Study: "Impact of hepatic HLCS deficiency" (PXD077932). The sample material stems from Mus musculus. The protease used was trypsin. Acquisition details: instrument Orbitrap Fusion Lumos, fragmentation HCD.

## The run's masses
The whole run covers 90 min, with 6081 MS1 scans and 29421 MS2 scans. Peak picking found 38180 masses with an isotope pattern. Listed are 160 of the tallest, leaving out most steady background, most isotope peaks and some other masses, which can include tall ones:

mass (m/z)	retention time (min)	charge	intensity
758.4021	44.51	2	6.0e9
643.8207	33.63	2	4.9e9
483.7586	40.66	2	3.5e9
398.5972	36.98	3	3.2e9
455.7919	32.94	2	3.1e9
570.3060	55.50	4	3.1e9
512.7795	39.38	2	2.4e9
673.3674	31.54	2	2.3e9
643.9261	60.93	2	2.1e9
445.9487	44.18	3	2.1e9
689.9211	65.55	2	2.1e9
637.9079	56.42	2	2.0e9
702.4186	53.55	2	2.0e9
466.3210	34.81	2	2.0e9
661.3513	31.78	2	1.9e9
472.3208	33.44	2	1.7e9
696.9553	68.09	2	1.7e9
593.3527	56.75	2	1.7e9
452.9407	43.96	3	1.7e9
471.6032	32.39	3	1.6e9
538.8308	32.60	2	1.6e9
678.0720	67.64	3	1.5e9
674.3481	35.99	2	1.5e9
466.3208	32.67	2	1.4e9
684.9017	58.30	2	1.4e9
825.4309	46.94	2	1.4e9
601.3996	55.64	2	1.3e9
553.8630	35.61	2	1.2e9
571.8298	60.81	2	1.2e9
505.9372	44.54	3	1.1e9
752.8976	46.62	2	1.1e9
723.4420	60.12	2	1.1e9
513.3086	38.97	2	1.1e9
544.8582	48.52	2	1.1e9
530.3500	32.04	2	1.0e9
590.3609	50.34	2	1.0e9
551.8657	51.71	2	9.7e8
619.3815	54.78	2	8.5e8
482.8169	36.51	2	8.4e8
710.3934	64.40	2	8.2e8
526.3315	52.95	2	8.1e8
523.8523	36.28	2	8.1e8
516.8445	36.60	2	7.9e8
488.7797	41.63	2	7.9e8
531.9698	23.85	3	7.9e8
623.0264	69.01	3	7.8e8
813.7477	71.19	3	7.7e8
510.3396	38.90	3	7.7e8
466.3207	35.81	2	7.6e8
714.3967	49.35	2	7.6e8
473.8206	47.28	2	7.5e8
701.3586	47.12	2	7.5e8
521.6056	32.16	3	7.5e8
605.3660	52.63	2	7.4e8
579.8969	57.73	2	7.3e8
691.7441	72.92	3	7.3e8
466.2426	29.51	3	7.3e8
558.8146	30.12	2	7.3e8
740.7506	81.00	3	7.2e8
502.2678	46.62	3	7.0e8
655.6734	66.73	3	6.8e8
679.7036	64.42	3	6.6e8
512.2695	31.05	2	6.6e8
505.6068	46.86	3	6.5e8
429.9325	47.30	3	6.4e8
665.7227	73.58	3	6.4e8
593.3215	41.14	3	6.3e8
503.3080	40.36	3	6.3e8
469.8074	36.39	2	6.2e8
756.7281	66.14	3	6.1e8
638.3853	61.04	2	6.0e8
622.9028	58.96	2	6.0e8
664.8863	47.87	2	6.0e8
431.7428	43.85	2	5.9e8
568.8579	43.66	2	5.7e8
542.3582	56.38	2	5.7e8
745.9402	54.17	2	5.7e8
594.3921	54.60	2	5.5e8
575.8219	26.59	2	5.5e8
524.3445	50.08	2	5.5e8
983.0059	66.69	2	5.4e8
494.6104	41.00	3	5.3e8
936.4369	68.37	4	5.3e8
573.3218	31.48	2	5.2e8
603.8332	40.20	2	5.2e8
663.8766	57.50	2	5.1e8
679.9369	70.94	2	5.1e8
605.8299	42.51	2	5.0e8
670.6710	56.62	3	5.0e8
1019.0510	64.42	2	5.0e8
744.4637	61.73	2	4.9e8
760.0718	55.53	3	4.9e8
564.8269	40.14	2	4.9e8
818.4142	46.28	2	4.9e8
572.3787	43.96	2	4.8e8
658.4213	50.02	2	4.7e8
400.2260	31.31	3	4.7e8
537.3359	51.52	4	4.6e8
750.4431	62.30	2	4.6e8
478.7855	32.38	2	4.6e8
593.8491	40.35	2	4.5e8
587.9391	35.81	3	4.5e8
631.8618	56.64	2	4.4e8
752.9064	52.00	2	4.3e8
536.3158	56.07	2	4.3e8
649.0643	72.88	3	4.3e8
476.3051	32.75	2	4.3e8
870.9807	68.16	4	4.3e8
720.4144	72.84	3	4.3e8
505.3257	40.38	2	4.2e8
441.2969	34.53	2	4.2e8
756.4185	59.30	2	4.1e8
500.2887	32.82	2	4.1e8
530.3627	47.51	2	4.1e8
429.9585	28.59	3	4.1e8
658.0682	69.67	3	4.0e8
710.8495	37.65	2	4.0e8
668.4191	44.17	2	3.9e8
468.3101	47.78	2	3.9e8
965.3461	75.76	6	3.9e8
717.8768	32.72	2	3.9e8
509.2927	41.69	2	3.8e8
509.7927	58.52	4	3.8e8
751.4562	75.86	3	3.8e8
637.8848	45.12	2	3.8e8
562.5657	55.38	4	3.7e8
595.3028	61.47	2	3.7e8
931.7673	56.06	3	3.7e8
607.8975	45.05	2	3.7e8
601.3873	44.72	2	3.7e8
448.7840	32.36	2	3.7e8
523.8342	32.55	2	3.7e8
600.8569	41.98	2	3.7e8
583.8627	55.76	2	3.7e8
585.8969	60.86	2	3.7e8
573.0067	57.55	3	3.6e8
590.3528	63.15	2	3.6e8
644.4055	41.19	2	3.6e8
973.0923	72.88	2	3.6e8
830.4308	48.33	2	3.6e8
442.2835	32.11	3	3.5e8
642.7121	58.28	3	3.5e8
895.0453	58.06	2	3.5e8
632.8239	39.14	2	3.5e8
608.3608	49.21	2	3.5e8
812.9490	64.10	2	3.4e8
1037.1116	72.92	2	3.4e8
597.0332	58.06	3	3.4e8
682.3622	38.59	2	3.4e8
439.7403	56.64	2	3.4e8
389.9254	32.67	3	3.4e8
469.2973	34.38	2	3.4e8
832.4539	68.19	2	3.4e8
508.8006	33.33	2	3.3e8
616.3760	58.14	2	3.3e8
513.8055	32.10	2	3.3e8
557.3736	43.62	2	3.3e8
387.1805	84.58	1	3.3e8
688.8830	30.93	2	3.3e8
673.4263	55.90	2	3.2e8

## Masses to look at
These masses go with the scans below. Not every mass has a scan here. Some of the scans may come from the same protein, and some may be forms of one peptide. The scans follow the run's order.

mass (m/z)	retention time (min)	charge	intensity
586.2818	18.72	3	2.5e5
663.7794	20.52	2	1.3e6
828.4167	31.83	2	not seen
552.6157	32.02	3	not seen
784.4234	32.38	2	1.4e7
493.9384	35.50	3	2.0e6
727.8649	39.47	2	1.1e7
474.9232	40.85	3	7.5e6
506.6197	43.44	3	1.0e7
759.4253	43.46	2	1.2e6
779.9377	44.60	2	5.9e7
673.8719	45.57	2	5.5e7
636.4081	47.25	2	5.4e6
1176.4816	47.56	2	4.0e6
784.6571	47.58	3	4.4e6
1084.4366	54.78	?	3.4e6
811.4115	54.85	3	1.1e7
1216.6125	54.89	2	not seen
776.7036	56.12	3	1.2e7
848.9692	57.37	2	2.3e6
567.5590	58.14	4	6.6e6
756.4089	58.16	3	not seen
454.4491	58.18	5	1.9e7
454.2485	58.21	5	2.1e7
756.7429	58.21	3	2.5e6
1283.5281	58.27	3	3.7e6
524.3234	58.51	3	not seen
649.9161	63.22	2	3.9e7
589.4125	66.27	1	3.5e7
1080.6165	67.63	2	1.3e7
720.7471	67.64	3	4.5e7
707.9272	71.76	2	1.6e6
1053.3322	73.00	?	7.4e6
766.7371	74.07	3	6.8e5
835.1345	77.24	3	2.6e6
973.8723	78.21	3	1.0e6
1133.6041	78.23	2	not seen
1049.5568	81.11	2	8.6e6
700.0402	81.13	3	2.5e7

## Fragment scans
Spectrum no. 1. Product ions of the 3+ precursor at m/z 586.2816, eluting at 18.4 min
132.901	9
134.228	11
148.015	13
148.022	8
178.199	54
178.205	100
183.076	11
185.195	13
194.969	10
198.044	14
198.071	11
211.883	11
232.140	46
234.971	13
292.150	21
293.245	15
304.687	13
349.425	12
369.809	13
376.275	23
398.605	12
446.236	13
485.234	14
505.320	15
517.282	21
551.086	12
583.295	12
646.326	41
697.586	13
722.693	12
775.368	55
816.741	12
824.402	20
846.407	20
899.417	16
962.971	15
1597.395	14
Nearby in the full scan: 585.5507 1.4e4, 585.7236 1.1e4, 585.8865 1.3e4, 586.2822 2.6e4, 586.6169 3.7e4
Candidate: [TMT6plex]-EGTEEASGPSHVDGR
Confidence in the match: 99%
Protein: Tight junction-associated protein 1 (Tjap1, Q9DCD5)
Peak labels:
- y2+, 232.140
- y4+, 446.236
- y5+, 583.295
- y5++, 292.150
- y8+, 824.402
- b3+, 517.282
- b4+, 646.326
- b5+, 775.368
- b6+, 846.407

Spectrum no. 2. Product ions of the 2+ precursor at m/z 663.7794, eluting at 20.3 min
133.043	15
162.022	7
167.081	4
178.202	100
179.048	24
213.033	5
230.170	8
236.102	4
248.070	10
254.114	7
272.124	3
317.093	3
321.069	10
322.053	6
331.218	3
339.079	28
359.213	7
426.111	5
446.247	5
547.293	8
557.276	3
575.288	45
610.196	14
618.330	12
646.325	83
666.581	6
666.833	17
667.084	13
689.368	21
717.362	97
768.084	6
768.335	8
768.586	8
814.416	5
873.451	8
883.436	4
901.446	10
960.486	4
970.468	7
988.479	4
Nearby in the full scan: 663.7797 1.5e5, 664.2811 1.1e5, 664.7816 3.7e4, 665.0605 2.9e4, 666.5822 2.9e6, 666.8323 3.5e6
Candidate: [TMT6plex]-ESEAAPSSC[Carbamidomethyl]C[Carbamidomethyl]
Confidence in the match: 99%
Protein: Selenoprotein P (Selenop, P70274)
Peak labels:
- y1+, 179.048
- y2+, 339.079
- y3+, 426.111
- y5+, 610.196
- b1+, 359.213
- b2+, 446.247
- b3+, 575.288
- b4+, 646.325
- b5+, 717.362
- b6+, 814.416
- b7+, 901.446
- b8+, 988.479
- y2-H2O+, 321.069
- b3-H2O+, 557.276
- b7-H2O+, 883.436
- b8-H2O+, 970.468
- a1+, 331.218
- a3+, 547.293
- a4+, 618.330
- a5+, 689.368
- a7+, 873.451
- a8+, 960.486
- SC[Carbamidomethyl] internal, 248.070
- EAA-H2O internal, 254.114
- EAA internal, 272.124
- C(cam) immonium, 133.043
- intact tag, 230.170

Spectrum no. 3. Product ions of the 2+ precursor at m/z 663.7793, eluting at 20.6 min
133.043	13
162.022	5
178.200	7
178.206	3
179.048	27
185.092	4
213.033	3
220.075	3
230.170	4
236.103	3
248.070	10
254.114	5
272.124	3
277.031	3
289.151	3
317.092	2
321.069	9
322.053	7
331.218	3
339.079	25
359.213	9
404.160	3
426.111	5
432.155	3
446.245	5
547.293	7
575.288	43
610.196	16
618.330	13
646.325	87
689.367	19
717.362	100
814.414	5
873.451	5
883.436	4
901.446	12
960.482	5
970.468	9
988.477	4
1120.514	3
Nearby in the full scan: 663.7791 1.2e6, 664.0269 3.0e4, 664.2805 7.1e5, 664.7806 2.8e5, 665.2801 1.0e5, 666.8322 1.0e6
Same precursor as scan 2 and at about the same time. Shared peaks include that scan's b5+, b6+, b7+, b8+, y1+, y2+, y3+ and y5+.
Candidate: [TMT6plex]-ESEAAPSSC[Carbamidomethyl]C[Carbamidomethyl]
Confidence in the match: 99%
Protein: Selenoprotein P (Selenop, P70274)
Peak labels:
- y1+, 179.048
- y2+, 339.079
- y3+, 426.111
- y5+, 610.196
- b1+, 359.213
- b2+, 446.245
- b3+, 575.288
- b4+, 646.325
- b5+, 717.362
- b6+, 814.414
- b7+, 901.446
- b8+, 988.477
- y2-H2O+, 321.069
- b7-H2O+, 883.436
- b8-H2O+, 970.468
- a1+, 331.218
- a3+, 547.293
- a4+, 618.330
- a5+, 689.367
- a7+, 873.451
- a8+, 960.482
- PS internal, 185.092
- SC[Carbamidomethyl]-CO internal, 220.075
- SC[Carbamidomethyl] internal, 248.070
- EAA-H2O internal, 254.114
- EAA internal, 272.124
- PSSC[Carbamidomethyl] internal, 432.155
- C(cam) immonium, 133.043
- intact tag, 230.170

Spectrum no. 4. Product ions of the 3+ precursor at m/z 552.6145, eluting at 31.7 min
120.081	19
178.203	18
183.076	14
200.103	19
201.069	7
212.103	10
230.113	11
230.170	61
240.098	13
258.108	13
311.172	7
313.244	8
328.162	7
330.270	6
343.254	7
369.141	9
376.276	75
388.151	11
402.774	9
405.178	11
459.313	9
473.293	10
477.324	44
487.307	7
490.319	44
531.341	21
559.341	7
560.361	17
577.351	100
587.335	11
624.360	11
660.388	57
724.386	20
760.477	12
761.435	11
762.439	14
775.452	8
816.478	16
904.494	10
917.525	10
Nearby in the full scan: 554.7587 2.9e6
Candidate: AQQEFATGVM[Oxidation]SNK[TMT6plex]
Confidence in the match: 99%
Protein: Secretory carrier-associated membrane protein 1 (Scamp1, Q8K021)
Peak labels:
- y1+, 376.276
- y2+, 490.319
- y3+, 577.351
- y4+, 724.386
- b2+, 200.103
- b3+, 328.162
- y2-NH3+, 473.293
- y3-H2O+, 559.341
- y4-CH4SO+, 660.388
- y6-CH4SO+, 816.478
- y7-CH4SO+, 917.525
- b2-NH3+, 183.076
- ATG-H2O internal, 212.103
- ATG internal, 230.113
- QE-H2O internal, 240.098
- QE internal, 258.108
- QEF internal, 405.178
- F immonium, 120.081
- intact tag, 230.170

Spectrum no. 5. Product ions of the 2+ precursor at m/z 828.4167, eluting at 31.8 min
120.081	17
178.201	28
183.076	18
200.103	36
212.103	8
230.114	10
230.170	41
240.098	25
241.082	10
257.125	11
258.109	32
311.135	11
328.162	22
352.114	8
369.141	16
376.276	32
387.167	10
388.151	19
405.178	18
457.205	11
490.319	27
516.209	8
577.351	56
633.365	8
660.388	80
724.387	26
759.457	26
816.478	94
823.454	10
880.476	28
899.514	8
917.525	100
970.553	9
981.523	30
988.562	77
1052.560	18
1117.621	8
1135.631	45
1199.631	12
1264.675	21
Same neutral mass as scan 4, in a different charge state and at about the same time. Shared peaks include scan 4's b2+, b3+, y1+, y2+, y3+ and y4+.
Candidate: AQQEFATGVM[Oxidation]SNK[TMT6plex]
Confidence in the match: 99%
Protein: Secretory carrier-associated membrane protein 1 (Scamp1, Q8K021)
Peak labels:
- y1+, 376.276
- y2+, 490.319
- y3+, 577.351
- y4+, 724.387
- y5+, 823.454
- y6+, 880.476
- y7+, 981.523
- y8+, 1052.560
- y9+, 1199.631
- b2+, 200.103
- b3+, 328.162
- b4+, 457.205
- y4-CH4SO+, 660.388
- y5-CH4SO+, 759.457
- y6-CH4SO+, 816.478
- y7-CH4SO+, 917.525
- y8-CH4SO+, 988.562
- y9-CH4SO+, 1135.631
- y10-CH4SO+, 1264.675
- b2-NH3+, 183.076
- b3-NH3+, 311.135
- ATG-H2O internal, 212.103
- ATG internal, 230.114
- QEF-H2O internal, 387.167
- QEF internal, 405.178
- F immonium, 120.081
- intact tag, 230.170

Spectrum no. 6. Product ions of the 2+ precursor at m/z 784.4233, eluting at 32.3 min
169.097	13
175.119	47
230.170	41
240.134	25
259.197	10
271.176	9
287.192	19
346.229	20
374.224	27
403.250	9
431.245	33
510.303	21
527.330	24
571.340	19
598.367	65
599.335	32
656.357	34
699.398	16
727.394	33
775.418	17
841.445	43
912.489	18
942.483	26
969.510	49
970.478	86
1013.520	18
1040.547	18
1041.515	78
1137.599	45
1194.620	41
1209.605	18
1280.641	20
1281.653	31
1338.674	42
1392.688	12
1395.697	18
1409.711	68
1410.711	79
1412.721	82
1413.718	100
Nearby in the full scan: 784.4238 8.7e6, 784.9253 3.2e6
Candidate: [TMT6plex]-GSGPAGAGGEAPAALR
Confidence in the match: 99%
Protein: Exosome complex component MTR3 (Exosc6, Q8BTW3)
Peak labels:
- y1+, 175.119
- y5+, 527.330
- y6+, 598.367
- y10+, 912.489
- y11+, 969.510
- y12+, 1040.547
- y13+, 1137.599
- y14+, 1194.620
- y15+, 1281.653
- b1+, 287.192
- b2+, 374.224
- b3+, 431.245
- b5+, 599.335
- b6+, 656.357
- b7+, 727.394
- b10+, 970.478
- b11+, 1041.515
- b13+, 1209.605
- b14+, 1280.641
- y2-NH3+, 271.176
- y5-NH3+, 510.303
- a1+, 259.197
- a2+, 346.229
- a3+, 403.250
- a5+, 571.340
- a7+, 699.398
- a10+, 942.483
- a11+, 1013.520
- precursor-H2O++, 775.418
- PA internal, 169.097
- APA internal, 240.134
- intact tag, 230.170

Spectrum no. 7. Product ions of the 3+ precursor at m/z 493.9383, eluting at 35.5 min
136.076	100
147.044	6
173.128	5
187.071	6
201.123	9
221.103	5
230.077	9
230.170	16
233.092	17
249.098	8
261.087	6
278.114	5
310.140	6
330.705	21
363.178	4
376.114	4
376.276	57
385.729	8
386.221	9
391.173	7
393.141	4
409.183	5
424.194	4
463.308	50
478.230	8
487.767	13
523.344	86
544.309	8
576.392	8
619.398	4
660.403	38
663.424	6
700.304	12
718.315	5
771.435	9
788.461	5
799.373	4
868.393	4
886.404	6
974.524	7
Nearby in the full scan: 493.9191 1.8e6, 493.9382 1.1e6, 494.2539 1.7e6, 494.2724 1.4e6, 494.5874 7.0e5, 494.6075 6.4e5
Candidate: EAAHPPDVSISK[TMT6plex]
Confidence in the match: 99%
Protein: Transforming, acidic coiled-coil containing protein 2 (Tacc2, E9Q8T1)
Peak labels:
- y1+, 376.276
- y2+, 463.308
- y3+, 576.392
- y4+, 663.424
- b4+, 409.183
- b7+, 718.315
- b4-H2O+, 391.173
- b7-H2O+, 700.304
- b8-H2O+, 799.373
- b9-H2O+, 886.404
- PPD internal, 310.140
- intact tag, 230.170

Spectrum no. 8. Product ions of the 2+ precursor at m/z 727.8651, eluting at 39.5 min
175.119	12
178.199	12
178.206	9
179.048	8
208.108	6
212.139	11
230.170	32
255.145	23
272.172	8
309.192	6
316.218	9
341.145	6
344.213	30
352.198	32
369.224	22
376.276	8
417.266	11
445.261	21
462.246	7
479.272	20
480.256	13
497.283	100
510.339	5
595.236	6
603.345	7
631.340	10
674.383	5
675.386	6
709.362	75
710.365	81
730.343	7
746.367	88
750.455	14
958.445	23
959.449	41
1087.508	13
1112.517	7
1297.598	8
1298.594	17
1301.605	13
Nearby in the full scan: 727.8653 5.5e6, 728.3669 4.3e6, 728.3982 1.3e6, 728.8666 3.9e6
Candidate: [TMT6plex]-NTWDPDQPPR
Confidence in the match: 99%
Protein: Cytochrome P450 2D10 (Cyp2d10, P24456)
Peak labels:
- y1+, 175.119
- y2+, 272.172
- y3+, 369.224
- y4+, 497.283
- y6+, 709.362
- b1+, 344.213
- b2+, 445.261
- b3+, 631.340
- b4+, 746.367
- b6+, 958.445
- y2-NH3+, 255.145
- y3-NH3+, 352.198
- y4-H2O+, 479.272
- y4-NH3+, 480.256
- a1+, 316.218
- a2+, 417.266
- a3+, 603.345
- PDQ internal, 341.145
- intact tag, 230.170

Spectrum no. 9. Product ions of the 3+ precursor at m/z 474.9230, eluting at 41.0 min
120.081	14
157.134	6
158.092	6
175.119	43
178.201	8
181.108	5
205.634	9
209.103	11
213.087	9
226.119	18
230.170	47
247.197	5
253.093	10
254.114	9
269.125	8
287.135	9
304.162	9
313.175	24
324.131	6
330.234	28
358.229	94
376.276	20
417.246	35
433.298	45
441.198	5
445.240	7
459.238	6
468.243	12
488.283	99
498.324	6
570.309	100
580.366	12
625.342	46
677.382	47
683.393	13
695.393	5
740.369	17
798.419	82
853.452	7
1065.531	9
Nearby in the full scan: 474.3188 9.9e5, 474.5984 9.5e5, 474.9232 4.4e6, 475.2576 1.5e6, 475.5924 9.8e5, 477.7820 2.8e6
Candidate: [TMT6plex]-QPDLDHALER
Confidence in the match: 99%
Protein: Ribosome-releasing factor 2, mitochondrial (Gfm2, Q8R2Q4)
Peak labels:
- y1+, 175.119
- y2+, 304.162
- y3+, 417.246
- y4+, 488.283
- y5+, 625.342
- y5++, 313.175
- y6+, 740.369
- y7+, 853.452
- y9+, 1065.531
- b1+, 358.229
- b3+, 570.309
- b4+, 683.393
- b5+, 798.419
- b6++, 468.243
- y1-NH3+, 158.092
- y2-NH3+, 287.135
- b6-H2O++, 459.238
- a1+, 330.234
- HA-CO internal, 181.108
- HA internal, 209.103
- PD internal, 213.087
- DH internal, 253.093
- DHA internal, 324.131
- PDLD internal, 441.198
- intact tag, 230.170

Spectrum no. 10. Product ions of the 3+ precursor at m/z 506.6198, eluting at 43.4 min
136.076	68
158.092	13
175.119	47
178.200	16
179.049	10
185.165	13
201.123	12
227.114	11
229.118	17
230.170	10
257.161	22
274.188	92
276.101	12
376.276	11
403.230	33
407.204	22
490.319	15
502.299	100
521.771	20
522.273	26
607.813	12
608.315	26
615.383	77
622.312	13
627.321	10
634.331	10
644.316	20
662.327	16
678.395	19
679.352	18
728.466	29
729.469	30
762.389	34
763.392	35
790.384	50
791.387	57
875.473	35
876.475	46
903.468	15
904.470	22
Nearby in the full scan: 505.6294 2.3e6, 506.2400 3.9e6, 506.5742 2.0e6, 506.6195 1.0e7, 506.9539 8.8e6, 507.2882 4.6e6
Candidate: YSRPGTQLLVEVR
Confidence in the match: 99%
Protein: Aminomethyltransferase, mitochondrial (Amt, Q8CFA2)
Peak labels:
- y1+, 175.119
- y2+, 274.188
- y3+, 403.230
- y4+, 502.299
- y5+, 615.383
- y6+, 728.466
- b3+, 407.204
- b6+, 662.327
- b7+, 790.384
- b8+, 903.468
- y1-NH3+, 158.092
- y2-NH3+, 257.161
- b6-H2O+, 644.316
- a6+, 634.331
- a7+, 762.389
- a8+, 875.473
- VE-CO internal, 201.123
- VE internal, 229.118
- Y immonium, 136.076

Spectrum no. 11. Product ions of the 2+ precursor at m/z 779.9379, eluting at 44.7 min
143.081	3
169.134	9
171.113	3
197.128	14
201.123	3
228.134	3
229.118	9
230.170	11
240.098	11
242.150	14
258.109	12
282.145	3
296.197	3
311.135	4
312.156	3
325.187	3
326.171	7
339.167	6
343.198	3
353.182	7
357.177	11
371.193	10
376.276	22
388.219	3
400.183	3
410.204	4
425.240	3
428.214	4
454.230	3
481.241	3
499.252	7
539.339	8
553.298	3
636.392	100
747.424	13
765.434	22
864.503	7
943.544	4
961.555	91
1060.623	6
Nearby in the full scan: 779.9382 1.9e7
Candidate: AAVEQVPVEPYK[TMT6plex]
Confidence in the match: 99%
Protein: 2-oxoisovalerate dehydrogenase subunit beta, mitochondrial (Bckdhb, Q6P3A8)
Peak labels:
- y1+, 376.276
- y2+, 539.339
- y3+, 636.392
- y4+, 765.434
- y5+, 864.503
- y6+, 961.555
- y7+, 1060.623
- b2+, 143.081
- b3+, 242.150
- b4+, 371.193
- b5+, 499.252
- y4-H2O+, 747.424
- y6-H2O+, 943.544
- b4-H2O+, 353.182
- b5-H2O+, 481.241
- a4+, 343.198
- VP-CO internal, 169.134
- AV internal, 171.113
- VP internal, 197.128
- VE-CO internal, 201.123
- QV internal, 228.134
- VE internal, 229.118
- EQ-H2O internal, 240.098
- EQ internal, 258.109
- VPV internal, 296.197
- QVP internal, 325.187
- PVE internal, 326.171
- VEQ-H2O internal, 339.167
- VEQ internal, 357.177
- VPVE internal, 425.240
- AVEQ internal, 428.214
- EQVP internal, 454.230
- intact tag, 230.170

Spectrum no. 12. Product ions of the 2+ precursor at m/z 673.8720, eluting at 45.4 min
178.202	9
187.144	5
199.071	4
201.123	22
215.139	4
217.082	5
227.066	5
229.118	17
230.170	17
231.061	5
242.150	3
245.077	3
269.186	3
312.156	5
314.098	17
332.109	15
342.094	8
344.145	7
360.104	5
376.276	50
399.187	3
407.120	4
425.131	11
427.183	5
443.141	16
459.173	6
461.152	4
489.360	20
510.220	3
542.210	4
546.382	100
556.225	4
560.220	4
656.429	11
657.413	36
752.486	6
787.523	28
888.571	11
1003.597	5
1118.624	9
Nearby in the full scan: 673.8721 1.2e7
Candidate: VEDDTLQGLK[TMT6plex]
Confidence in the match: 99%
Protein: Very long-chain specific acyl-CoA dehydrogenase, mitochondrial (Acadvl, P50544)
Peak labels:
- y1+, 376.276
- y2+, 489.360
- y3+, 546.382
- y5+, 787.523
- y6+, 888.571
- y7+, 1003.597
- y8+, 1118.624
- b2+, 229.118
- b3+, 344.145
- b4+, 459.173
- b5+, 560.220
- y4-H2O+, 656.429
- y4-NH3+, 657.413
- b5-H2O+, 542.210
- a2+, 201.123
- TL-CO internal, 187.144
- DT-H2O internal, 199.071
- TL internal, 215.139
- DT internal, 217.082
- ED-H2O internal, 227.066
- DD internal, 231.061
- LQ internal, 242.150
- ED internal, 245.077
- DDT-H2O internal, 314.098
- DDT internal, 332.109
- EDD-H2O internal, 342.094
- EDD internal, 360.104
- EDDT internal, 461.152
- intact tag, 230.170

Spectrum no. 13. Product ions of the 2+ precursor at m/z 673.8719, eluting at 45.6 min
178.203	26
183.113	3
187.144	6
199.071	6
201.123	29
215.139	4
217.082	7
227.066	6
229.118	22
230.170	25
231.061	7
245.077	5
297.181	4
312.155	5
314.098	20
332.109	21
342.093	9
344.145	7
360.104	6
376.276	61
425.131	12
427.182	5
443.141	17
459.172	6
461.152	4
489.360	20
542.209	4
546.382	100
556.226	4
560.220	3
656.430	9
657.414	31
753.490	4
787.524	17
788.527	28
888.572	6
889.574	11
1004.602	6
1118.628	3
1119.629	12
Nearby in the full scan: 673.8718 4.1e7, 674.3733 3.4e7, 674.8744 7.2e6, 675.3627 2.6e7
The same precursor as scan 12 and at about the same time. Shared peaks include scan 12's b4+, b5+, y1+, y2+, y3+, y5+, y6+ and y8+.
Candidate: VEDDTLQGLK[TMT6plex]
Confidence in the match: 99%
Protein: Very long-chain specific acyl-CoA dehydrogenase, mitochondrial (Acadvl, P50544)
Peak labels:
- y1+, 376.276
- y2+, 489.360
- y3+, 546.382
- y5+, 787.524
- y6+, 888.572
- y8+, 1118.628
- b2+, 229.118
- b3+, 344.145
- b4+, 459.172
- b5+, 560.220
- y4-H2O+, 656.430
- y4-NH3+, 657.414
- b5-H2O+, 542.209
- a2+, 201.123
- TL-CO internal, 187.144
- DT-H2O internal, 199.071
- TL internal, 215.139
- DT internal, 217.082
- ED-H2O internal, 227.066
- DD internal, 231.061
- ED internal, 245.077
- DDT-H2O internal, 314.098
- DDT internal, 332.109
- EDD-H2O internal, 342.093
- EDD internal, 360.104
- EDDT internal, 461.152
- intact tag, 230.170

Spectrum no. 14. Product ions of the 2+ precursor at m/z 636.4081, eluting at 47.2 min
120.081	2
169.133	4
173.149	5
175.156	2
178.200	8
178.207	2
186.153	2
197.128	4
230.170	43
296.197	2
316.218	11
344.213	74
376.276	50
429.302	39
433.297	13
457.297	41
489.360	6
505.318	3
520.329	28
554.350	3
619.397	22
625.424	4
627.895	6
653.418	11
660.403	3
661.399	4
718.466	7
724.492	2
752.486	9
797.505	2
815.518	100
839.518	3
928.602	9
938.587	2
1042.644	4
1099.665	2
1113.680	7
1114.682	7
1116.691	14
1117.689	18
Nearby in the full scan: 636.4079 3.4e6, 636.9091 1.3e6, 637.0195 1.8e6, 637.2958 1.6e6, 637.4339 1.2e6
Candidate: [TMT6plex]-NIPVVSGK[TMT6plex]
Confidence in the match: 99%
Protein: Fibrinogen beta chain (Fgb, Q8K0E8)
Peak labels:
- y1+, 376.276
- y2+, 433.297
- y3+, 520.329
- y4+, 619.397
- y5+, 718.466
- y6+, 815.518
- y7+, 928.602
- b1+, 344.213
- b2+, 457.297
- b3+, 554.350
- b4+, 653.418
- b5+, 752.486
- b6+, 839.518
- y6-H2O+, 797.505
- a1+, 316.218
- a2+, 429.302
- a4+, 625.424
- a5+, 724.492
- precursor-NH3++, 627.895
- PV-CO internal, 169.133
- PV internal, 197.128
- PVV internal, 296.197
- intact tag, 230.170

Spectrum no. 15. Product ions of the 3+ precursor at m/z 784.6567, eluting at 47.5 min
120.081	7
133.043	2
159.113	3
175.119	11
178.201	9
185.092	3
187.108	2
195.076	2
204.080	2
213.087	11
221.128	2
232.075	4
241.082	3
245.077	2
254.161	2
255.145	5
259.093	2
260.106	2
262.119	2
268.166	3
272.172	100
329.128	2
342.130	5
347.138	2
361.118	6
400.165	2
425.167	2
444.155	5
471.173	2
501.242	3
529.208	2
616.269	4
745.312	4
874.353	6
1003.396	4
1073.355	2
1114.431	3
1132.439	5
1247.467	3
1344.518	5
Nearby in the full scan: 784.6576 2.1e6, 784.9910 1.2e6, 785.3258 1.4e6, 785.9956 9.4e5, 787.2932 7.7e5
Candidate: VSVC[Carbamidomethyl]AETFNPDEEEEDNDPR
Confidence in the match: 99%
Protein: cAMP-dependent protein kinase type II-alpha regulatory subunit (Prkar2a, P12367)
Peak labels:
- y1+, 175.119
- y2+, 272.172
- y4+, 501.242
- y5+, 616.269
- y6+, 745.312
- y7+, 874.353
- y8+, 1003.396
- y9+, 1132.439
- y10+, 1247.467
- y11+, 1344.518
- b2+, 187.108
- y2-H2O+, 254.161
- y2-NH3+, 255.145
- y9-H2O+, 1114.431
- b3-H2O+, 268.166
- a2+, 159.113
- PD-CO internal, 185.092
- C[Carbamidomethyl]A-CO internal, 204.080
- PD internal, 213.087
- C[Carbamidomethyl]A internal, 232.075
- EE-H2O internal, 241.082
- DE internal, 245.077
- EE internal, 259.093
- VC[Carbamidomethyl] internal, 260.106
- FN internal, 262.119
- SVC[Carbamidomethyl]-H2O internal, 329.128
- PDE internal, 342.130
- SVC[Carbamidomethyl] internal, 347.138
- C[Carbamidomethyl]AE internal, 361.118
- PDEE internal, 471.173
- F immonium, 120.081
- C(cam) immonium, 133.043

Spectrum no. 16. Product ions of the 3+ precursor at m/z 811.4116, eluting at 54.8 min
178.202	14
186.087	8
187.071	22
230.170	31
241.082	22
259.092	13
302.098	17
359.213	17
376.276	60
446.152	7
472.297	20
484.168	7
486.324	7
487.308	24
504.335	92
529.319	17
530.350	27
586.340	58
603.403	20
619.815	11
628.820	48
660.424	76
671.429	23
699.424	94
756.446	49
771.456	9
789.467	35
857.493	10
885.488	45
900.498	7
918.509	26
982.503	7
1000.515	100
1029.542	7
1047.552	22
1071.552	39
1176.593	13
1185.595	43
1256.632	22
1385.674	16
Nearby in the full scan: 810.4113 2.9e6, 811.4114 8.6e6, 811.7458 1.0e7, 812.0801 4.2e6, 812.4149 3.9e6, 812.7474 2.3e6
Candidate: [TMT6plex]-ELGGLGEDANAEEEEGVQK[TMT6plex]
Confidence in the match: 99%
Protein: Protein canopy homolog 3 (Cnpy3, Q9DAU1)
Peak labels:
- y1+, 376.276
- y2+, 504.335
- y3+, 603.403
- y4+, 660.424
- y5+, 789.467
- y6+, 918.509
- y7+, 1047.552
- y8+, 1176.593
- b1+, 359.213
- b2+, 472.297
- b3+, 529.319
- b4+, 586.340
- b5+, 699.424
- b6+, 756.446
- b7+, 885.488
- b8+, 1000.515
- b9+, 1071.552
- b10+, 1185.595
- b11+, 1256.632
- b12+, 1385.674
- y2-H2O+, 486.324
- y2-NH3+, 487.308
- y5-H2O+, 771.456
- y6-H2O+, 900.498
- y7-H2O+, 1029.542
- b8-H2O+, 982.503
- a5+, 671.429
- a7+, 857.493
- AN internal, 186.087
- GE internal, 187.071
- EE-H2O internal, 241.082
- EE internal, 259.092
- GED internal, 302.098
- intact tag, 230.170

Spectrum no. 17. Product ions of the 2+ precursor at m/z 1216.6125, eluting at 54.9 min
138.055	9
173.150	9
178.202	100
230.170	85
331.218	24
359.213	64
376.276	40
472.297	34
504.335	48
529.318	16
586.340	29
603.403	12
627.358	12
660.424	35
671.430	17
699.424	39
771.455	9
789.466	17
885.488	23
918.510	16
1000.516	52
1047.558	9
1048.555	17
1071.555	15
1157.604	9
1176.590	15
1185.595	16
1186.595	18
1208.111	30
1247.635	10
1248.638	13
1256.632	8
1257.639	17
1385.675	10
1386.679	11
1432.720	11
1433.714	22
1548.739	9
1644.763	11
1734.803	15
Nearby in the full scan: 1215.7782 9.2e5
Same neutral mass as scan 16, at another charge and at about the same time. The peaks in common include scan 16's y1+, y2+, y3+, y4+, y5+, y6+, y7+ and y8+.
Candidate: [TMT6plex]-ELGGLGEDANAEEEEGVQK[TMT6plex]
Confidence in the match: 99%
Protein: Protein canopy homolog 3 (Cnpy3, Q9DAU1)
Peak labels:
- y1+, 376.276
- y2+, 504.335
- y3+, 603.403
- y4+, 660.424
- y5+, 789.466
- y6+, 918.510
- y7+, 1047.558
- y8+, 1176.590
- y9+, 1247.635
- y11+, 1432.720
- b1+, 359.213
- b2+, 472.297
- b3+, 529.318
- b4+, 586.340
- b5+, 699.424
- b7+, 885.488
- b8+, 1000.516
- b9+, 1071.555
- b10+, 1185.595
- b11+, 1256.632
- b12+, 1385.675
- y5-H2O+, 771.455
- a1+, 331.218
- a5+, 671.430
- a10+, 1157.604
- precursor-NH3++, 1208.111
- intact tag, 230.170
- b10+ iso1, 1186.595
- y9+ iso1, 1248.638
- b12+ iso1, 1386.679

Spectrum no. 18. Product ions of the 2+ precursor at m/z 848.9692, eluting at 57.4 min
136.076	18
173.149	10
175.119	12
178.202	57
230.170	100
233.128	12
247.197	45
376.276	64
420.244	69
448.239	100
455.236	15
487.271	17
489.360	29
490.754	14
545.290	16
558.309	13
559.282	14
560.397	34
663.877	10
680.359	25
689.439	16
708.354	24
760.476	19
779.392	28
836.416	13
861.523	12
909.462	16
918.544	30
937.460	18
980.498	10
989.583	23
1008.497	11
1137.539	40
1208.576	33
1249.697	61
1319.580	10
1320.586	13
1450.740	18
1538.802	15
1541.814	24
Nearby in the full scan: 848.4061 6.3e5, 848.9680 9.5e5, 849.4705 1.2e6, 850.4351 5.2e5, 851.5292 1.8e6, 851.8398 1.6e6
Candidate: [TMT6plex]-W[Dioxidation]PYAGTAEAIK[TMT6plex]
Confidence in the match: 90%
Protein: Glutamine amidotransferase-like class 1 domain-containing protein 3, mitochondrial (Gatd3, Q9D172)
Peak labels:
- y1+, 376.276
- y2+, 489.360
- y3+, 560.397
- y4+, 689.439
- y5+, 760.476
- y6+, 861.523
- y7+, 918.544
- y8+, 989.583
- y10+, 1249.697
- b1+, 448.239
- b2+, 545.290
- b3+, 708.354
- b4+, 779.392
- b5+, 836.416
- b6+, 937.460
- b7+, 1008.497
- b8+, 1137.539
- b9+, 1208.576
- a1+, 420.244
- a3+, 680.359
- a6+, 909.462
- a7+, 980.498
- Y immonium, 136.076
- intact tag, 230.170

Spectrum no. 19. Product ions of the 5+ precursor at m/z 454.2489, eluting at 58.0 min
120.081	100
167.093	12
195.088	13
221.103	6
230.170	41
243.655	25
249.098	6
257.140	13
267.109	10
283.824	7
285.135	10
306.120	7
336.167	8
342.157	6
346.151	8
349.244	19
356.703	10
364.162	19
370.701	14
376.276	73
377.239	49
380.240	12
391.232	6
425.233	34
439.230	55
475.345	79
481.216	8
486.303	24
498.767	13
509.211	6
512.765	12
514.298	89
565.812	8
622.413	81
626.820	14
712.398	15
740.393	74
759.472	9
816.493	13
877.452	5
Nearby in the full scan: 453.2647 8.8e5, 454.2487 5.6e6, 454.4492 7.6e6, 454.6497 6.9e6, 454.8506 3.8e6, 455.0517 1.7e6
Candidate: [TMT6plex]-FHPEHFLDAQGHFVK[TMT6plex]
Confidence in the match: 99%
Protein: Cytochrome P450 2D10 (Cyp2d10, P24456) (or a close relative)
Peak labels:
- y1+, 376.276
- y2+, 475.345
- y3+, 622.413
- y4+, 759.472
- y4++, 380.240
- y5+, 816.493
- y8++, 565.812
- b1+, 377.239
- b2+, 514.298
- b4+, 740.393
- b4++, 370.701
- b5+, 877.452
- b5++, 439.230
- b6++, 512.765
- b8++, 626.820
- a1+, 349.244
- a2+, 486.303
- a4+, 712.398
- GH-CO internal, 167.093
- GH internal, 195.088
- EH-H2O internal, 249.098
- HF-CO internal, 257.140
- EH internal, 267.109
- HF internal, 285.135
- GHF internal, 342.157
- HPE-H2O internal, 346.151
- HPE internal, 364.162
- F immonium, 120.081
- intact tag, 230.170

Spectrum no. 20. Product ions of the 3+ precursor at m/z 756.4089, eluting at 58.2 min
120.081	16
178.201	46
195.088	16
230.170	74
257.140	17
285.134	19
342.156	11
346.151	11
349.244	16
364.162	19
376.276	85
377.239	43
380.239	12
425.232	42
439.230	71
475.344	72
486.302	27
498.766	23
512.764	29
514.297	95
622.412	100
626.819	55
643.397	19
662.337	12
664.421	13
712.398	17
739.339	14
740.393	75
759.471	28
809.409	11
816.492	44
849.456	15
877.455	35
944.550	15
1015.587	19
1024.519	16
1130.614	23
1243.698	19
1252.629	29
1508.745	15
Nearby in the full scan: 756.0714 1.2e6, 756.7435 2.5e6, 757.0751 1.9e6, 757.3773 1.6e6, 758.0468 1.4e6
Same neutral mass as scan 19, in a different charge state and at about the same time. The peaks in common include scan 19's b6++, b8++, y1+, y2+, y3+, y4+, y4++ and y5+.
Candidate: [TMT6plex]-FHPEHFLDAQGHFVK[TMT6plex]
Confidence in the match: 99%
Protein: Cytochrome P450 2D10 (Cyp2d10, P24456) (or a close relative)
Peak labels:
- y1+, 376.276
- y2+, 475.344
- y3+, 622.412
- y4+, 759.471
- y4++, 380.239
- y5+, 816.492
- y6+, 944.550
- y7+, 1015.587
- y8+, 1130.614
- y9+, 1243.698
- b1+, 377.239
- b2+, 514.297
- b4+, 740.393
- b5+, 877.455
- b5++, 439.230
- b6+, 1024.519
- b6++, 512.764
- b8+, 1252.629
- b8++, 626.819
- b9++, 662.337
- b11+, 1508.745
- a1+, 349.244
- a2+, 486.302
- a4+, 712.398
- a5+, 849.456
- GH internal, 195.088
- HF-CO internal, 257.140
- HF internal, 285.134
- GHF internal, 342.156
- HPE-H2O internal, 346.151
- HPE internal, 364.162
- PEHFLD internal, 739.339
- F immonium, 120.081
- intact tag, 230.170

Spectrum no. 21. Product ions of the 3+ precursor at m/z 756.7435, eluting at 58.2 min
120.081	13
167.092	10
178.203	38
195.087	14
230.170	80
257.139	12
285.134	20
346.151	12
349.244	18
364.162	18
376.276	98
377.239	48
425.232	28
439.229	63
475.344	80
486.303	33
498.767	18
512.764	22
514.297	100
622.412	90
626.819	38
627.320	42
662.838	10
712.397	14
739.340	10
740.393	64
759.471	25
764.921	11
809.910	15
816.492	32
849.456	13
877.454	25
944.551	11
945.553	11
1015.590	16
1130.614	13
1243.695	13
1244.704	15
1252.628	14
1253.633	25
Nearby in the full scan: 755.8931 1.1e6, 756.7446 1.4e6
Candidate: [TMT6plex]-FHPEHFLDAQGHFVK[TMT6plex] at M+1
Confidence in the match: 99%
Protein: Cytochrome P450 2D10 (Cyp2d10, P24456) (or a close relative)
Peak labels:
- y1+, 376.276
- y2+, 475.344
- y3+, 622.412
- y4+, 759.471
- y5+, 816.492
- y6+, 944.551
- y7+, 1015.590
- y8+, 1130.614
- y9+, 1243.695
- b1+, 377.239
- b2+, 514.297
- b4+, 740.393
- b5+, 877.454
- b5++, 439.229
- b6++, 512.764
- b8+, 1252.628
- b8++, 626.819
- a1+, 349.244
- a2+, 486.303
- a4+, 712.397
- a5+, 849.456
- GH-CO internal, 167.092
- GH internal, 195.087
- HF-CO internal, 257.139
- HF internal, 285.134
- HPE-H2O internal, 346.151
- HPE internal, 364.162
- PEHFLD internal, 739.340
- F immonium, 120.081
- intact tag, 230.170
- b8++ iso1, 627.320
- y6+ iso1, 945.553
- y9+ iso1, 1244.704
- b8+ iso1, 1253.633

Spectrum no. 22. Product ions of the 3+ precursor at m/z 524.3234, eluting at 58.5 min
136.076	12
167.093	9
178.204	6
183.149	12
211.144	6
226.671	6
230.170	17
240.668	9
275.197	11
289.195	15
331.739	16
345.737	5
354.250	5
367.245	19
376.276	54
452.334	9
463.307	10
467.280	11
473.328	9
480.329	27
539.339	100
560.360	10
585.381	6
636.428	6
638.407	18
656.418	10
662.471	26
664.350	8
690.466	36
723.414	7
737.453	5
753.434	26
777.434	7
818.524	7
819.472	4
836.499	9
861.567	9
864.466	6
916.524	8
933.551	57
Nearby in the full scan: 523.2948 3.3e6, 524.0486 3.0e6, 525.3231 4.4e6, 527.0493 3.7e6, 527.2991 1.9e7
Candidate: [TMT6plex]-ELLAPSGLPSK[TMT6plex] at M+1
Confidence in the match: 90%
Protein: Kinesin-like protein KIF21A (Kif21a, Q9QXL2)
Peak labels:
- y1+, 376.276
- y2+, 463.307
- y3+, 560.360
- b3+, 585.381
- b4+, 656.418
- b4-H2O+, 638.407
- intact tag, 230.170

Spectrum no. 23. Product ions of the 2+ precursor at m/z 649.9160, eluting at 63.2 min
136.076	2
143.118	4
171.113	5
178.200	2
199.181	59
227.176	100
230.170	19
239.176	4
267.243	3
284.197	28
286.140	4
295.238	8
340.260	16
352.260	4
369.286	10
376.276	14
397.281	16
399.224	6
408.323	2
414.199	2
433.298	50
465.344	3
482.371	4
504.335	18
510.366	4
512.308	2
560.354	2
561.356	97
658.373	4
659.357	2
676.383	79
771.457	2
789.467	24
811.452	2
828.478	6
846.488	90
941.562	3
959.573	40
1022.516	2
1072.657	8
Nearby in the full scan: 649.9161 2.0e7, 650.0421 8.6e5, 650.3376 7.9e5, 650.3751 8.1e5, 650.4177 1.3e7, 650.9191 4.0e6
Candidate: ILILGLDGAGK[TMT6plex]
Confidence in the match: 99%
Protein: ADP-ribosylation factor-like protein 1 (Arl1, P61211)
Peak labels:
- y1+, 376.276
- y2+, 433.298
- y3+, 504.335
- y4+, 561.356
- y5+, 676.383
- y6+, 789.467
- y7+, 846.488
- y8+, 959.573
- y9+, 1072.657
- b2+, 227.176
- b3+, 340.260
- b5+, 510.366
- y5-H2O+, 658.373
- y5-NH3+, 659.357
- y6-H2O+, 771.457
- y7-H2O+, 828.478
- y8-H2O+, 941.562
- a2+, 199.181
- a5+, 482.371
- LG-CO internal, 143.118
- LG internal, 171.113
- ILG internal, 284.197
- GLD internal, 286.140
- LILG internal, 397.281
- LGLD internal, 399.224
- intact tag, 230.170

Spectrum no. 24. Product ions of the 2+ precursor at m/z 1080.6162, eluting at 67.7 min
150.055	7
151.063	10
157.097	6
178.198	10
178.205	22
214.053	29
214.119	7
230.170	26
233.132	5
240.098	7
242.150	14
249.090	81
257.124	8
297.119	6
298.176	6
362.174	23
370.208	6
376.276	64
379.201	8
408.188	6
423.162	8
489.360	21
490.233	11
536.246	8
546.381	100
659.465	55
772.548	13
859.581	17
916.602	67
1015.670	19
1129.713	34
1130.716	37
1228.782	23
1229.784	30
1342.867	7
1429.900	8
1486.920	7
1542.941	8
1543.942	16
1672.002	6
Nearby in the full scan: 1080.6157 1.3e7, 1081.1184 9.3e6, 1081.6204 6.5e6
Candidate: TM[Oxidation]IQQGGSIVNVGSIIGLK[TMT6plex]
Confidence in the match: 99%
Protein: 3-oxoacyl-[acyl-carrier-protein] reductase (Cbr4, Q91VT4)
Peak labels:
- y1+, 376.276
- y2+, 489.360
- y3+, 546.381
- y4+, 659.465
- y5+, 772.548
- y6+, 859.581
- y7+, 916.602
- y8+, 1015.670
- y9+, 1129.713
- y10+, 1228.782
- y14+, 1542.941
- b2+, 249.090
- b3+, 362.174
- b4+, 490.233
- b3-CH4SO+, 298.176
- VG internal, 157.097
- VN internal, 214.119
- IQ internal, 242.150
- QQ internal, 257.124
- IQQ internal, 370.208
- intact tag, 230.170
- y9+ iso1, 1130.716
- y10+ iso1, 1229.784

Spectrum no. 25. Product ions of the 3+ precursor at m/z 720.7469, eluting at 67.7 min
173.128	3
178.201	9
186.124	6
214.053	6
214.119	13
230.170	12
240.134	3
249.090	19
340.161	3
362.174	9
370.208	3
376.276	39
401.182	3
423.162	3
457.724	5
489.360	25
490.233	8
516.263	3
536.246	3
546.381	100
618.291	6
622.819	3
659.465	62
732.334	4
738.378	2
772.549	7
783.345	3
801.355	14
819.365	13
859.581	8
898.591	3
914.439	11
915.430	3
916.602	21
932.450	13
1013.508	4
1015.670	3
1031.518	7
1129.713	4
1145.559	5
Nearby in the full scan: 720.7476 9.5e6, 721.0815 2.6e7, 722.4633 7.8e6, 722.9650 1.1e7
The same neutral mass as scan 24, in a different charge state and at about the same time. Shared peaks include that scan's y2+, y3+, y4+, y5+, y6+, y7+, y8+ and y9+.
Candidate: TM[Oxidation]IQQGGSIVNVGSIIGLK[TMT6plex]
Confidence in the match: 99%
Protein: 3-oxoacyl-[acyl-carrier-protein] reductase (Cbr4, Q91VT4)
Peak labels:
- y1+, 376.276
- y2+, 489.360
- y3+, 546.381
- y4+, 659.465
- y5+, 772.549
- y6+, 859.581
- y7+, 916.602
- y8+, 1015.670
- y9+, 1129.713
- b2+, 249.090
- b3+, 362.174
- b4+, 490.233
- b5+, 618.291
- b7+, 732.334
- b8+, 819.365
- b9+, 932.450
- b10+, 1031.518
- b11+, 1145.559
- y7-H2O+, 898.591
- b8-H2O+, 801.355
- b9-H2O+, 914.439
- b9-NH3+, 915.430
- b10-H2O+, 1013.508
- VN-CO internal, 186.124
- VN internal, 214.119
- IQQ internal, 370.208
- intact tag, 230.170

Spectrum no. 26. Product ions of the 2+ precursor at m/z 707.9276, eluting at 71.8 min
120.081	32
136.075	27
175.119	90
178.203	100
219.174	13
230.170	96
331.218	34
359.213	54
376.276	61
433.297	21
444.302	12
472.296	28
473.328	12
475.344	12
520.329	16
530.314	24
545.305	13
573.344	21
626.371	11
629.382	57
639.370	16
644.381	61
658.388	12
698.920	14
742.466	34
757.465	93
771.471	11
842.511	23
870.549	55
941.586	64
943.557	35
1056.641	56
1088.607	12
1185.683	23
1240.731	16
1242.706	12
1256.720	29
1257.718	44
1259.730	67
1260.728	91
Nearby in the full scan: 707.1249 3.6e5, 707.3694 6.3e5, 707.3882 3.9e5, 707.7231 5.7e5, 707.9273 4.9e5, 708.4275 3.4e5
Candidate: [TMT6plex]-ELTALLAIADR
Confidence in the match: 99%
Protein: Apolipoprotein L 9b (Apol9b, Q8C7I4)
Peak labels:
- y1+, 175.119
- y5+, 545.305
- y6+, 658.388
- y7+, 771.471
- y8+, 842.511
- y9+, 943.557
- y10+, 1056.641
- b1+, 359.213
- b2+, 472.296
- b3+, 573.344
- b4+, 644.381
- b5+, 757.465
- b6+, 870.549
- b7+, 941.586
- b10+, 1240.731
- b4-H2O+, 626.371
- a1+, 331.218
- a2+, 444.302
- precursor-H2O++, 698.920
- intact tag, 230.170

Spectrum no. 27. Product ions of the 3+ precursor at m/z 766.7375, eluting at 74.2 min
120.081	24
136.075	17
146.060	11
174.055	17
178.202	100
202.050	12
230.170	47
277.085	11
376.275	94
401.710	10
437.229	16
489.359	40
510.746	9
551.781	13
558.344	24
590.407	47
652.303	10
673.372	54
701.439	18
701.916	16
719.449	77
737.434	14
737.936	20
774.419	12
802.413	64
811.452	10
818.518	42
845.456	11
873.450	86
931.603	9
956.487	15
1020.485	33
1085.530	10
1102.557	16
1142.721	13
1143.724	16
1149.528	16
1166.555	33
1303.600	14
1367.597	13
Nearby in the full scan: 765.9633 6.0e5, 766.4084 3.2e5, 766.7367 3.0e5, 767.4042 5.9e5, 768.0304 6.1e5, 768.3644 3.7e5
Candidate: [TMT6plex]-GTGLDEAM[Oxidation]EW[Dioxidation]LVETLK[TMT6plex]
Confidence in the match: 90%
Protein: ADP-ribosylation factor-like protein 1 (Arl1, P61211)
Peak labels:
- y1+, 376.275
- y2+, 489.359
- y3+, 590.407
- y4+, 719.449
- y5+, 818.518
- y6+, 931.603
- b4+, 558.344
- b5+, 673.372
- b6+, 802.413
- b7+, 873.450
- b8+, 1020.485
- b9+, 1149.528
- b10+, 1367.597
- y4-H2O+, 701.439
- b8-CH4SO+, 956.487
- b9-CH4SO+, 1085.530
- b10-CH4SO+, 1303.600
- a6+, 774.419
- a7+, 845.456
- M[Oxidation]E internal, 277.085
- intact tag, 230.170

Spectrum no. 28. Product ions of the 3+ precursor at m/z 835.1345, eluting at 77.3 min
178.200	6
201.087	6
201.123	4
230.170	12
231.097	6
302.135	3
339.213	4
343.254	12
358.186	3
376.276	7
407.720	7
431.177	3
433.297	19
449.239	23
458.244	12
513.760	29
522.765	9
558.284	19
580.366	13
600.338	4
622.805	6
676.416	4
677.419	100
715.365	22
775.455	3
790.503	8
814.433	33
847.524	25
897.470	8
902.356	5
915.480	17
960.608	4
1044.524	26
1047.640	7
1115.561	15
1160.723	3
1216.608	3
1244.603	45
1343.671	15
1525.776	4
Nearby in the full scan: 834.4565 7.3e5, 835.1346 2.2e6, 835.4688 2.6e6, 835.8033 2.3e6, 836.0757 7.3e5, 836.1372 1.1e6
Candidate: [TMT6plex]-IPC[Carbamidomethyl]DVTEAEVISLGLPFGK[TMT6plex]
Confidence in the match: 99%
Protein: Polypyrimidine tract-binding protein 3 (Ptbp3, Q8BHD7)
Peak labels:
- y1+, 376.276
- y2+, 433.297
- y3+, 580.366
- y4+, 677.419
- y4++, 339.213
- y5+, 790.503
- y6+, 847.524
- y7+, 960.608
- y8+, 1047.640
- y9+, 1160.723
- b1+, 343.254
- b3+, 600.338
- b4+, 715.365
- b5+, 814.433
- b6+, 915.480
- b7+, 1044.524
- b8+, 1115.561
- b9+, 1244.603
- b10+, 1343.671
- b6-H2O+, 897.470
- b12-H2O+, 1525.776
- a9+, 1216.608
- EA internal, 201.087
- VT internal, 201.123
- TE internal, 231.097
- TEA internal, 302.135
- TEAE internal, 431.177
- intact tag, 230.170

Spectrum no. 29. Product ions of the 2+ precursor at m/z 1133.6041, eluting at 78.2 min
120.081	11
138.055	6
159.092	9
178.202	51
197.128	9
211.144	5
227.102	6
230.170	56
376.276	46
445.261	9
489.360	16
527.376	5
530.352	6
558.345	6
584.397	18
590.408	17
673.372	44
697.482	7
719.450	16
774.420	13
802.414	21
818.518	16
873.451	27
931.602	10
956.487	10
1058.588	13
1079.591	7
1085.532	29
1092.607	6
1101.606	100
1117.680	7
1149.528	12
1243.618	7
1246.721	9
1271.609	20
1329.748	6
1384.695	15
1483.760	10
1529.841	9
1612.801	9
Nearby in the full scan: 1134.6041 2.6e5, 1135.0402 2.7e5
Compared with scan 27, the neutral mass is about 32.00 Da lighter. Shared peaks include that scan's b7+, b9+, y1+, y2+, y3+, y4+, y5+ and y6+.
Candidate: [TMT6plex]-GTGLDEAM[Oxidation]EWLVETLK[TMT6plex]
Confidence in the match: 99%
Protein: ADP-ribosylation factor-like protein 1 (Arl1, P61211)
Peak labels:
- y1+, 376.276
- y2+, 489.360
- y3+, 590.408
- y4+, 719.450
- y5+, 818.518
- y6+, 931.602
- y7+, 1117.680
- y8+, 1246.721
- b3+, 445.261
- b4+, 558.345
- b5+, 673.372
- b6+, 802.414
- b7+, 873.451
- b9+, 1149.528
- y11-CH4SO+, 1529.841
- b8-CH4SO+, 956.487
- b9-CH4SO+, 1085.532
- b10-CH4SO+, 1271.609
- b11-CH4SO+, 1384.695
- b12-CH4SO+, 1483.760
- b13-CH4SO+, 1612.801
- a4+, 530.352
- a6+, 774.420
- precursor-CH4SO++, 1101.606
- W immonium, 159.092
- intact tag, 230.170

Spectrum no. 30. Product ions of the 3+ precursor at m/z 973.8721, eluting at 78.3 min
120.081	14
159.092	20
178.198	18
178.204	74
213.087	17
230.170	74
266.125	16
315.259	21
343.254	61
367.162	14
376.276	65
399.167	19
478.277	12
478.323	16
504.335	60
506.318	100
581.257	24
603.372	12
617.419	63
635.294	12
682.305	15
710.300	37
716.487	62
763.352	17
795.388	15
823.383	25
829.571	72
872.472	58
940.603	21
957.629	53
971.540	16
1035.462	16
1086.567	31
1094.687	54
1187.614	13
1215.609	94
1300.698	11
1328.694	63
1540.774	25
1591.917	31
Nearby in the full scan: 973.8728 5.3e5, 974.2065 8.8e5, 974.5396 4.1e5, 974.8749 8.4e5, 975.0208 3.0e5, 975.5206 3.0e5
Candidate: [TMT6plex]-LYPPGDVDEIPDWVHQLVIQK[TMT6plex]
Confidence in the match: 99%
Protein: RNA demethylase ALKBH5 (Alkbh5, Q3TSG4)
Peak labels:
- y1+, 376.276
- y2+, 504.335
- y3+, 617.419
- y4+, 716.487
- y5+, 829.571
- y6+, 957.629
- y7+, 1094.687
- y11+, 1591.917
- b1+, 343.254
- b2+, 506.318
- b3+, 603.372
- b6+, 872.472
- b7+, 971.540
- b8+, 1086.567
- b9+, 1215.609
- b10+, 1328.694
- b12+, 1540.774
- y6-NH3+, 940.603
- a1+, 315.259
- a2+, 478.323
- a9+, 1187.614
- a10+, 1300.698
- PD internal, 213.087
- HQ internal, 266.125
- PPGD internal, 367.162
- PDW internal, 399.167
- VHQL internal, 478.277
- PPGDVD internal, 581.257
- PDWVH internal, 635.294
- PDWVHQ internal, 763.352
- W immonium, 159.092
- intact tag, 230.170

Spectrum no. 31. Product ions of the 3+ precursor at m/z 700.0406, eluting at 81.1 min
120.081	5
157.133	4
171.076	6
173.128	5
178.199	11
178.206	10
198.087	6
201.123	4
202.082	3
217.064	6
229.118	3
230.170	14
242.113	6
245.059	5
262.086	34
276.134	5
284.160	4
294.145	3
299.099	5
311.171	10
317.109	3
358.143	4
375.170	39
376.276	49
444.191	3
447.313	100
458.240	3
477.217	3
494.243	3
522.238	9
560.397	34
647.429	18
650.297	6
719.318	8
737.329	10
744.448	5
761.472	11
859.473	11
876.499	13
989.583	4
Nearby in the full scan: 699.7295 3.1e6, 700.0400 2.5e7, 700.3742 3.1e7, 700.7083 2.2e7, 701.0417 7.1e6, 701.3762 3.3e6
Candidate: M[Oxidation]NLFQSITSALDNSLAK[TMT6plex]
Confidence in the match: 99%
Protein: 2-oxoisovalerate dehydrogenase subunit beta, mitochondrial (Bckdhb, Q6P3A8)
Peak labels:
- y1+, 376.276
- y2+, 447.313
- y3+, 560.397
- y4+, 647.429
- y5+, 761.472
- y6+, 876.499
- y7+, 989.583
- b2+, 262.086
- b3+, 375.170
- b4+, 522.238
- b5+, 650.297
- b6+, 737.329
- y5-NH3+, 744.448
- y6-NH3+, 859.473
- b2-CH4SO+, 198.087
- b2-NH3+, 245.059
- b3-CH4SO+, 311.171
- b3-NH3+, 358.143
- b4-CH4SO+, 458.240
- b6-H2O+, 719.318
- a4+, 494.243
- SI-CO internal, 173.128
- SI internal, 201.123
- NS internal, 202.082
- LD internal, 229.118
- FQ internal, 276.134
- DNS-H2O internal, 299.099
- DNS internal, 317.109
- F immonium, 120.081
- intact tag, 230.170

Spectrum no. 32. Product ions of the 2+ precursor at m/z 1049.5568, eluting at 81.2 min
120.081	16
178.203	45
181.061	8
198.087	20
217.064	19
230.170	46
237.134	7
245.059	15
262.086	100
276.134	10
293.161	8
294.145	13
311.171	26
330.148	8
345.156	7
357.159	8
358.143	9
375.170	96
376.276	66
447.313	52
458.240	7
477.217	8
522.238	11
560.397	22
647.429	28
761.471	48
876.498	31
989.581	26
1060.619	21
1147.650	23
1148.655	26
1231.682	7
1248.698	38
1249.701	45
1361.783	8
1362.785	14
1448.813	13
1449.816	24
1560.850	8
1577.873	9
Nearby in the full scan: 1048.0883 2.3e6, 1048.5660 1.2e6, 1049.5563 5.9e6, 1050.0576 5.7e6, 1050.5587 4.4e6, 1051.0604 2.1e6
Same neutral mass as scan 31, in a different charge state and at about the same time. The peaks in common include that scan's b4+, y1+, y2+, y3+, y4+, y5+, y6+ and y7+.
Candidate: M[Oxidation]NLFQSITSALDNSLAK[TMT6plex]
Confidence in the match: 99%
Protein: 2-oxoisovalerate dehydrogenase subunit beta, mitochondrial (Bckdhb, Q6P3A8)
Peak labels:
- y1+, 376.276
- y2+, 447.313
- y3+, 560.397
- y4+, 647.429
- y5+, 761.471
- y6+, 876.498
- y7+, 989.581
- y8+, 1060.619
- y9+, 1147.650
- y10+, 1248.698
- y11+, 1361.783
- y12+, 1448.813
- b2+, 262.086
- b3+, 375.170
- b4+, 522.238
- y10-NH3+, 1231.682
- b2-CH4SO+, 198.087
- b2-NH3+, 245.059
- b3-CH4SO+, 311.171
- b3-H2O+, 357.159
- b3-NH3+, 358.143
- b4-CH4SO+, 458.240
- FQ internal, 276.134
- F immonium, 120.081
- intact tag, 230.170
- y9+ iso1, 1148.655
- y10+ iso1, 1249.701

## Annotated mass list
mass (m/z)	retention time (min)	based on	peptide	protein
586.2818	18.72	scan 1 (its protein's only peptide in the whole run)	[TMT6plex]-EGTEEASGPSHVDGR	Tjap1 (rests on one peptide)
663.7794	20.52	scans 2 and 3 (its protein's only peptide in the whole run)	[TMT6plex]-ESEAAPSSC[Carbamidomethyl]C[Carbamidomethyl]	Selenop (rests on one peptide)
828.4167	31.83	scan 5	AQQEFATGVM[Oxidation]SNK[TMT6plex]	Scamp1
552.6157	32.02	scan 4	AQQEFATGVM[Oxidation]SNK[TMT6plex]	Scamp1
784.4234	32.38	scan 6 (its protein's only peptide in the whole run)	[TMT6plex]-GSGPAGAGGEAPAALR	Exosc6 (rests on one peptide)
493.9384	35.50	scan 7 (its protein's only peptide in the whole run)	EAAHPPDVSISK[TMT6plex]	Tacc2 (rests on one peptide)
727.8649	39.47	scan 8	[TMT6plex]-NTWDPDQPPR	Cyp2d10
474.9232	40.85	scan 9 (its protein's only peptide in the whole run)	[TMT6plex]-QPDLDHALER	Gfm2 (rests on one peptide)
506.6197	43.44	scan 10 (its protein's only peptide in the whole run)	YSRPGTQLLVEVR	Amt (rests on one peptide)
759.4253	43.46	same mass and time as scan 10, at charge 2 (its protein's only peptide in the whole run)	YSRPGTQLLVEVR	Amt (rests on one peptide)
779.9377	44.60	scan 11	AAVEQVPVEPYK[TMT6plex]	Bckdhb
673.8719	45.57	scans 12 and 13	VEDDTLQGLK[TMT6plex]	Acadvl
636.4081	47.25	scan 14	[TMT6plex]-NIPVVSGK[TMT6plex]	Fgb
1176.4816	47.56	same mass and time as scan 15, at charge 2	VSVC[Carbamidomethyl]AETFNPDEEEEDNDPR	Prkar2a
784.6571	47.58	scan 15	VSVC[Carbamidomethyl]AETFNPDEEEEDNDPR	Prkar2a
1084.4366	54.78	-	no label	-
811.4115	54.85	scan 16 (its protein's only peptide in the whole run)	[TMT6plex]-ELGGLGEDANAEEEEGVQK[TMT6plex]	Cnpy3 (rests on one peptide)
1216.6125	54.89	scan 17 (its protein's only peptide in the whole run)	[TMT6plex]-ELGGLGEDANAEEEEGVQK[TMT6plex]	Cnpy3 (rests on one peptide)
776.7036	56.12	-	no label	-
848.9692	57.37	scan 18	[TMT6plex]-W[Dioxidation]PYAGTAEAIK[TMT6plex]	Gatd3
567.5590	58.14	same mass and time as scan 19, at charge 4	[TMT6plex]-FHPEHFLDAQGHFVK[TMT6plex]	Cyp2d10 (or a close relative)
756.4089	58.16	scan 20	[TMT6plex]-FHPEHFLDAQGHFVK[TMT6plex]	Cyp2d10 (or a close relative)
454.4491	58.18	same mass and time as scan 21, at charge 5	[TMT6plex]-FHPEHFLDAQGHFVK[TMT6plex] at M+1	Cyp2d10 (or a close relative)
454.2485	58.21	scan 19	[TMT6plex]-FHPEHFLDAQGHFVK[TMT6plex]	Cyp2d10 (or a close relative)
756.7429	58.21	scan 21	[TMT6plex]-FHPEHFLDAQGHFVK[TMT6plex] at M+1	Cyp2d10 (or a close relative)
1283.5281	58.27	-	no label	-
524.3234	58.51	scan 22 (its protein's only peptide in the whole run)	[TMT6plex]-ELLAPSGLPSK[TMT6plex] at M+1	Kif21a (rests on one peptide)
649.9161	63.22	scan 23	ILILGLDGAGK[TMT6plex]	Arl1
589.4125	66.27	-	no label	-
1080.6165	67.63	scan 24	TM[Oxidation]IQQGGSIVNVGSIIGLK[TMT6plex]	Cbr4
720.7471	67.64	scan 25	TM[Oxidation]IQQGGSIVNVGSIIGLK[TMT6plex]	Cbr4
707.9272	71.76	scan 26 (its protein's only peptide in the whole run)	[TMT6plex]-ELTALLAIADR	Apol9b (rests on one peptide)
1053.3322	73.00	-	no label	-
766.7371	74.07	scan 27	[TMT6plex]-GTGLDEAM[Oxidation]EW[Dioxidation]LVETLK[TMT6plex]	Arl1
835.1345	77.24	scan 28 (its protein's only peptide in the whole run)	[TMT6plex]-IPC[Carbamidomethyl]DVTEAEVISLGLPFGK[TMT6plex]	Ptbp3 (rests on one peptide)
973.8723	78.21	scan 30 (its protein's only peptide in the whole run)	[TMT6plex]-LYPPGDVDEIPDWVHQLVIQK[TMT6plex]	Alkbh5 (rests on one peptide)
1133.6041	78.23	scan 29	[TMT6plex]-GTGLDEAM[Oxidation]EWLVETLK[TMT6plex]	Arl1
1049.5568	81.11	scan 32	M[Oxidation]NLFQSITSALDNSLAK[TMT6plex]	Bckdhb
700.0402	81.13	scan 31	M[Oxidation]NLFQSITSALDNSLAK[TMT6plex]	Bckdhb

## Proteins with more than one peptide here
- Scans 8, 19, 20 and 21: 2 peptides of Cytochrome P450 2D10 (Cyp2d10, P24456). These scans cover residues 263-272 and 418-432 of its 504 residues. 1 of the peptides could also come from a close relative.
- Scans 11, 31 and 32: 2 peptides of 2-oxoisovalerate dehydrogenase subunit beta, mitochondrial (Bckdhb, Q6P3A8). These scans cover residues 69-85 and 244-255 of its 390 residues.
- Scans 23, 27 and 29: 2 peptides of ADP-ribosylation factor-like protein 1 (Arl1, P61211). These scans cover residues 20-30 and 163-178 of its 181 residues.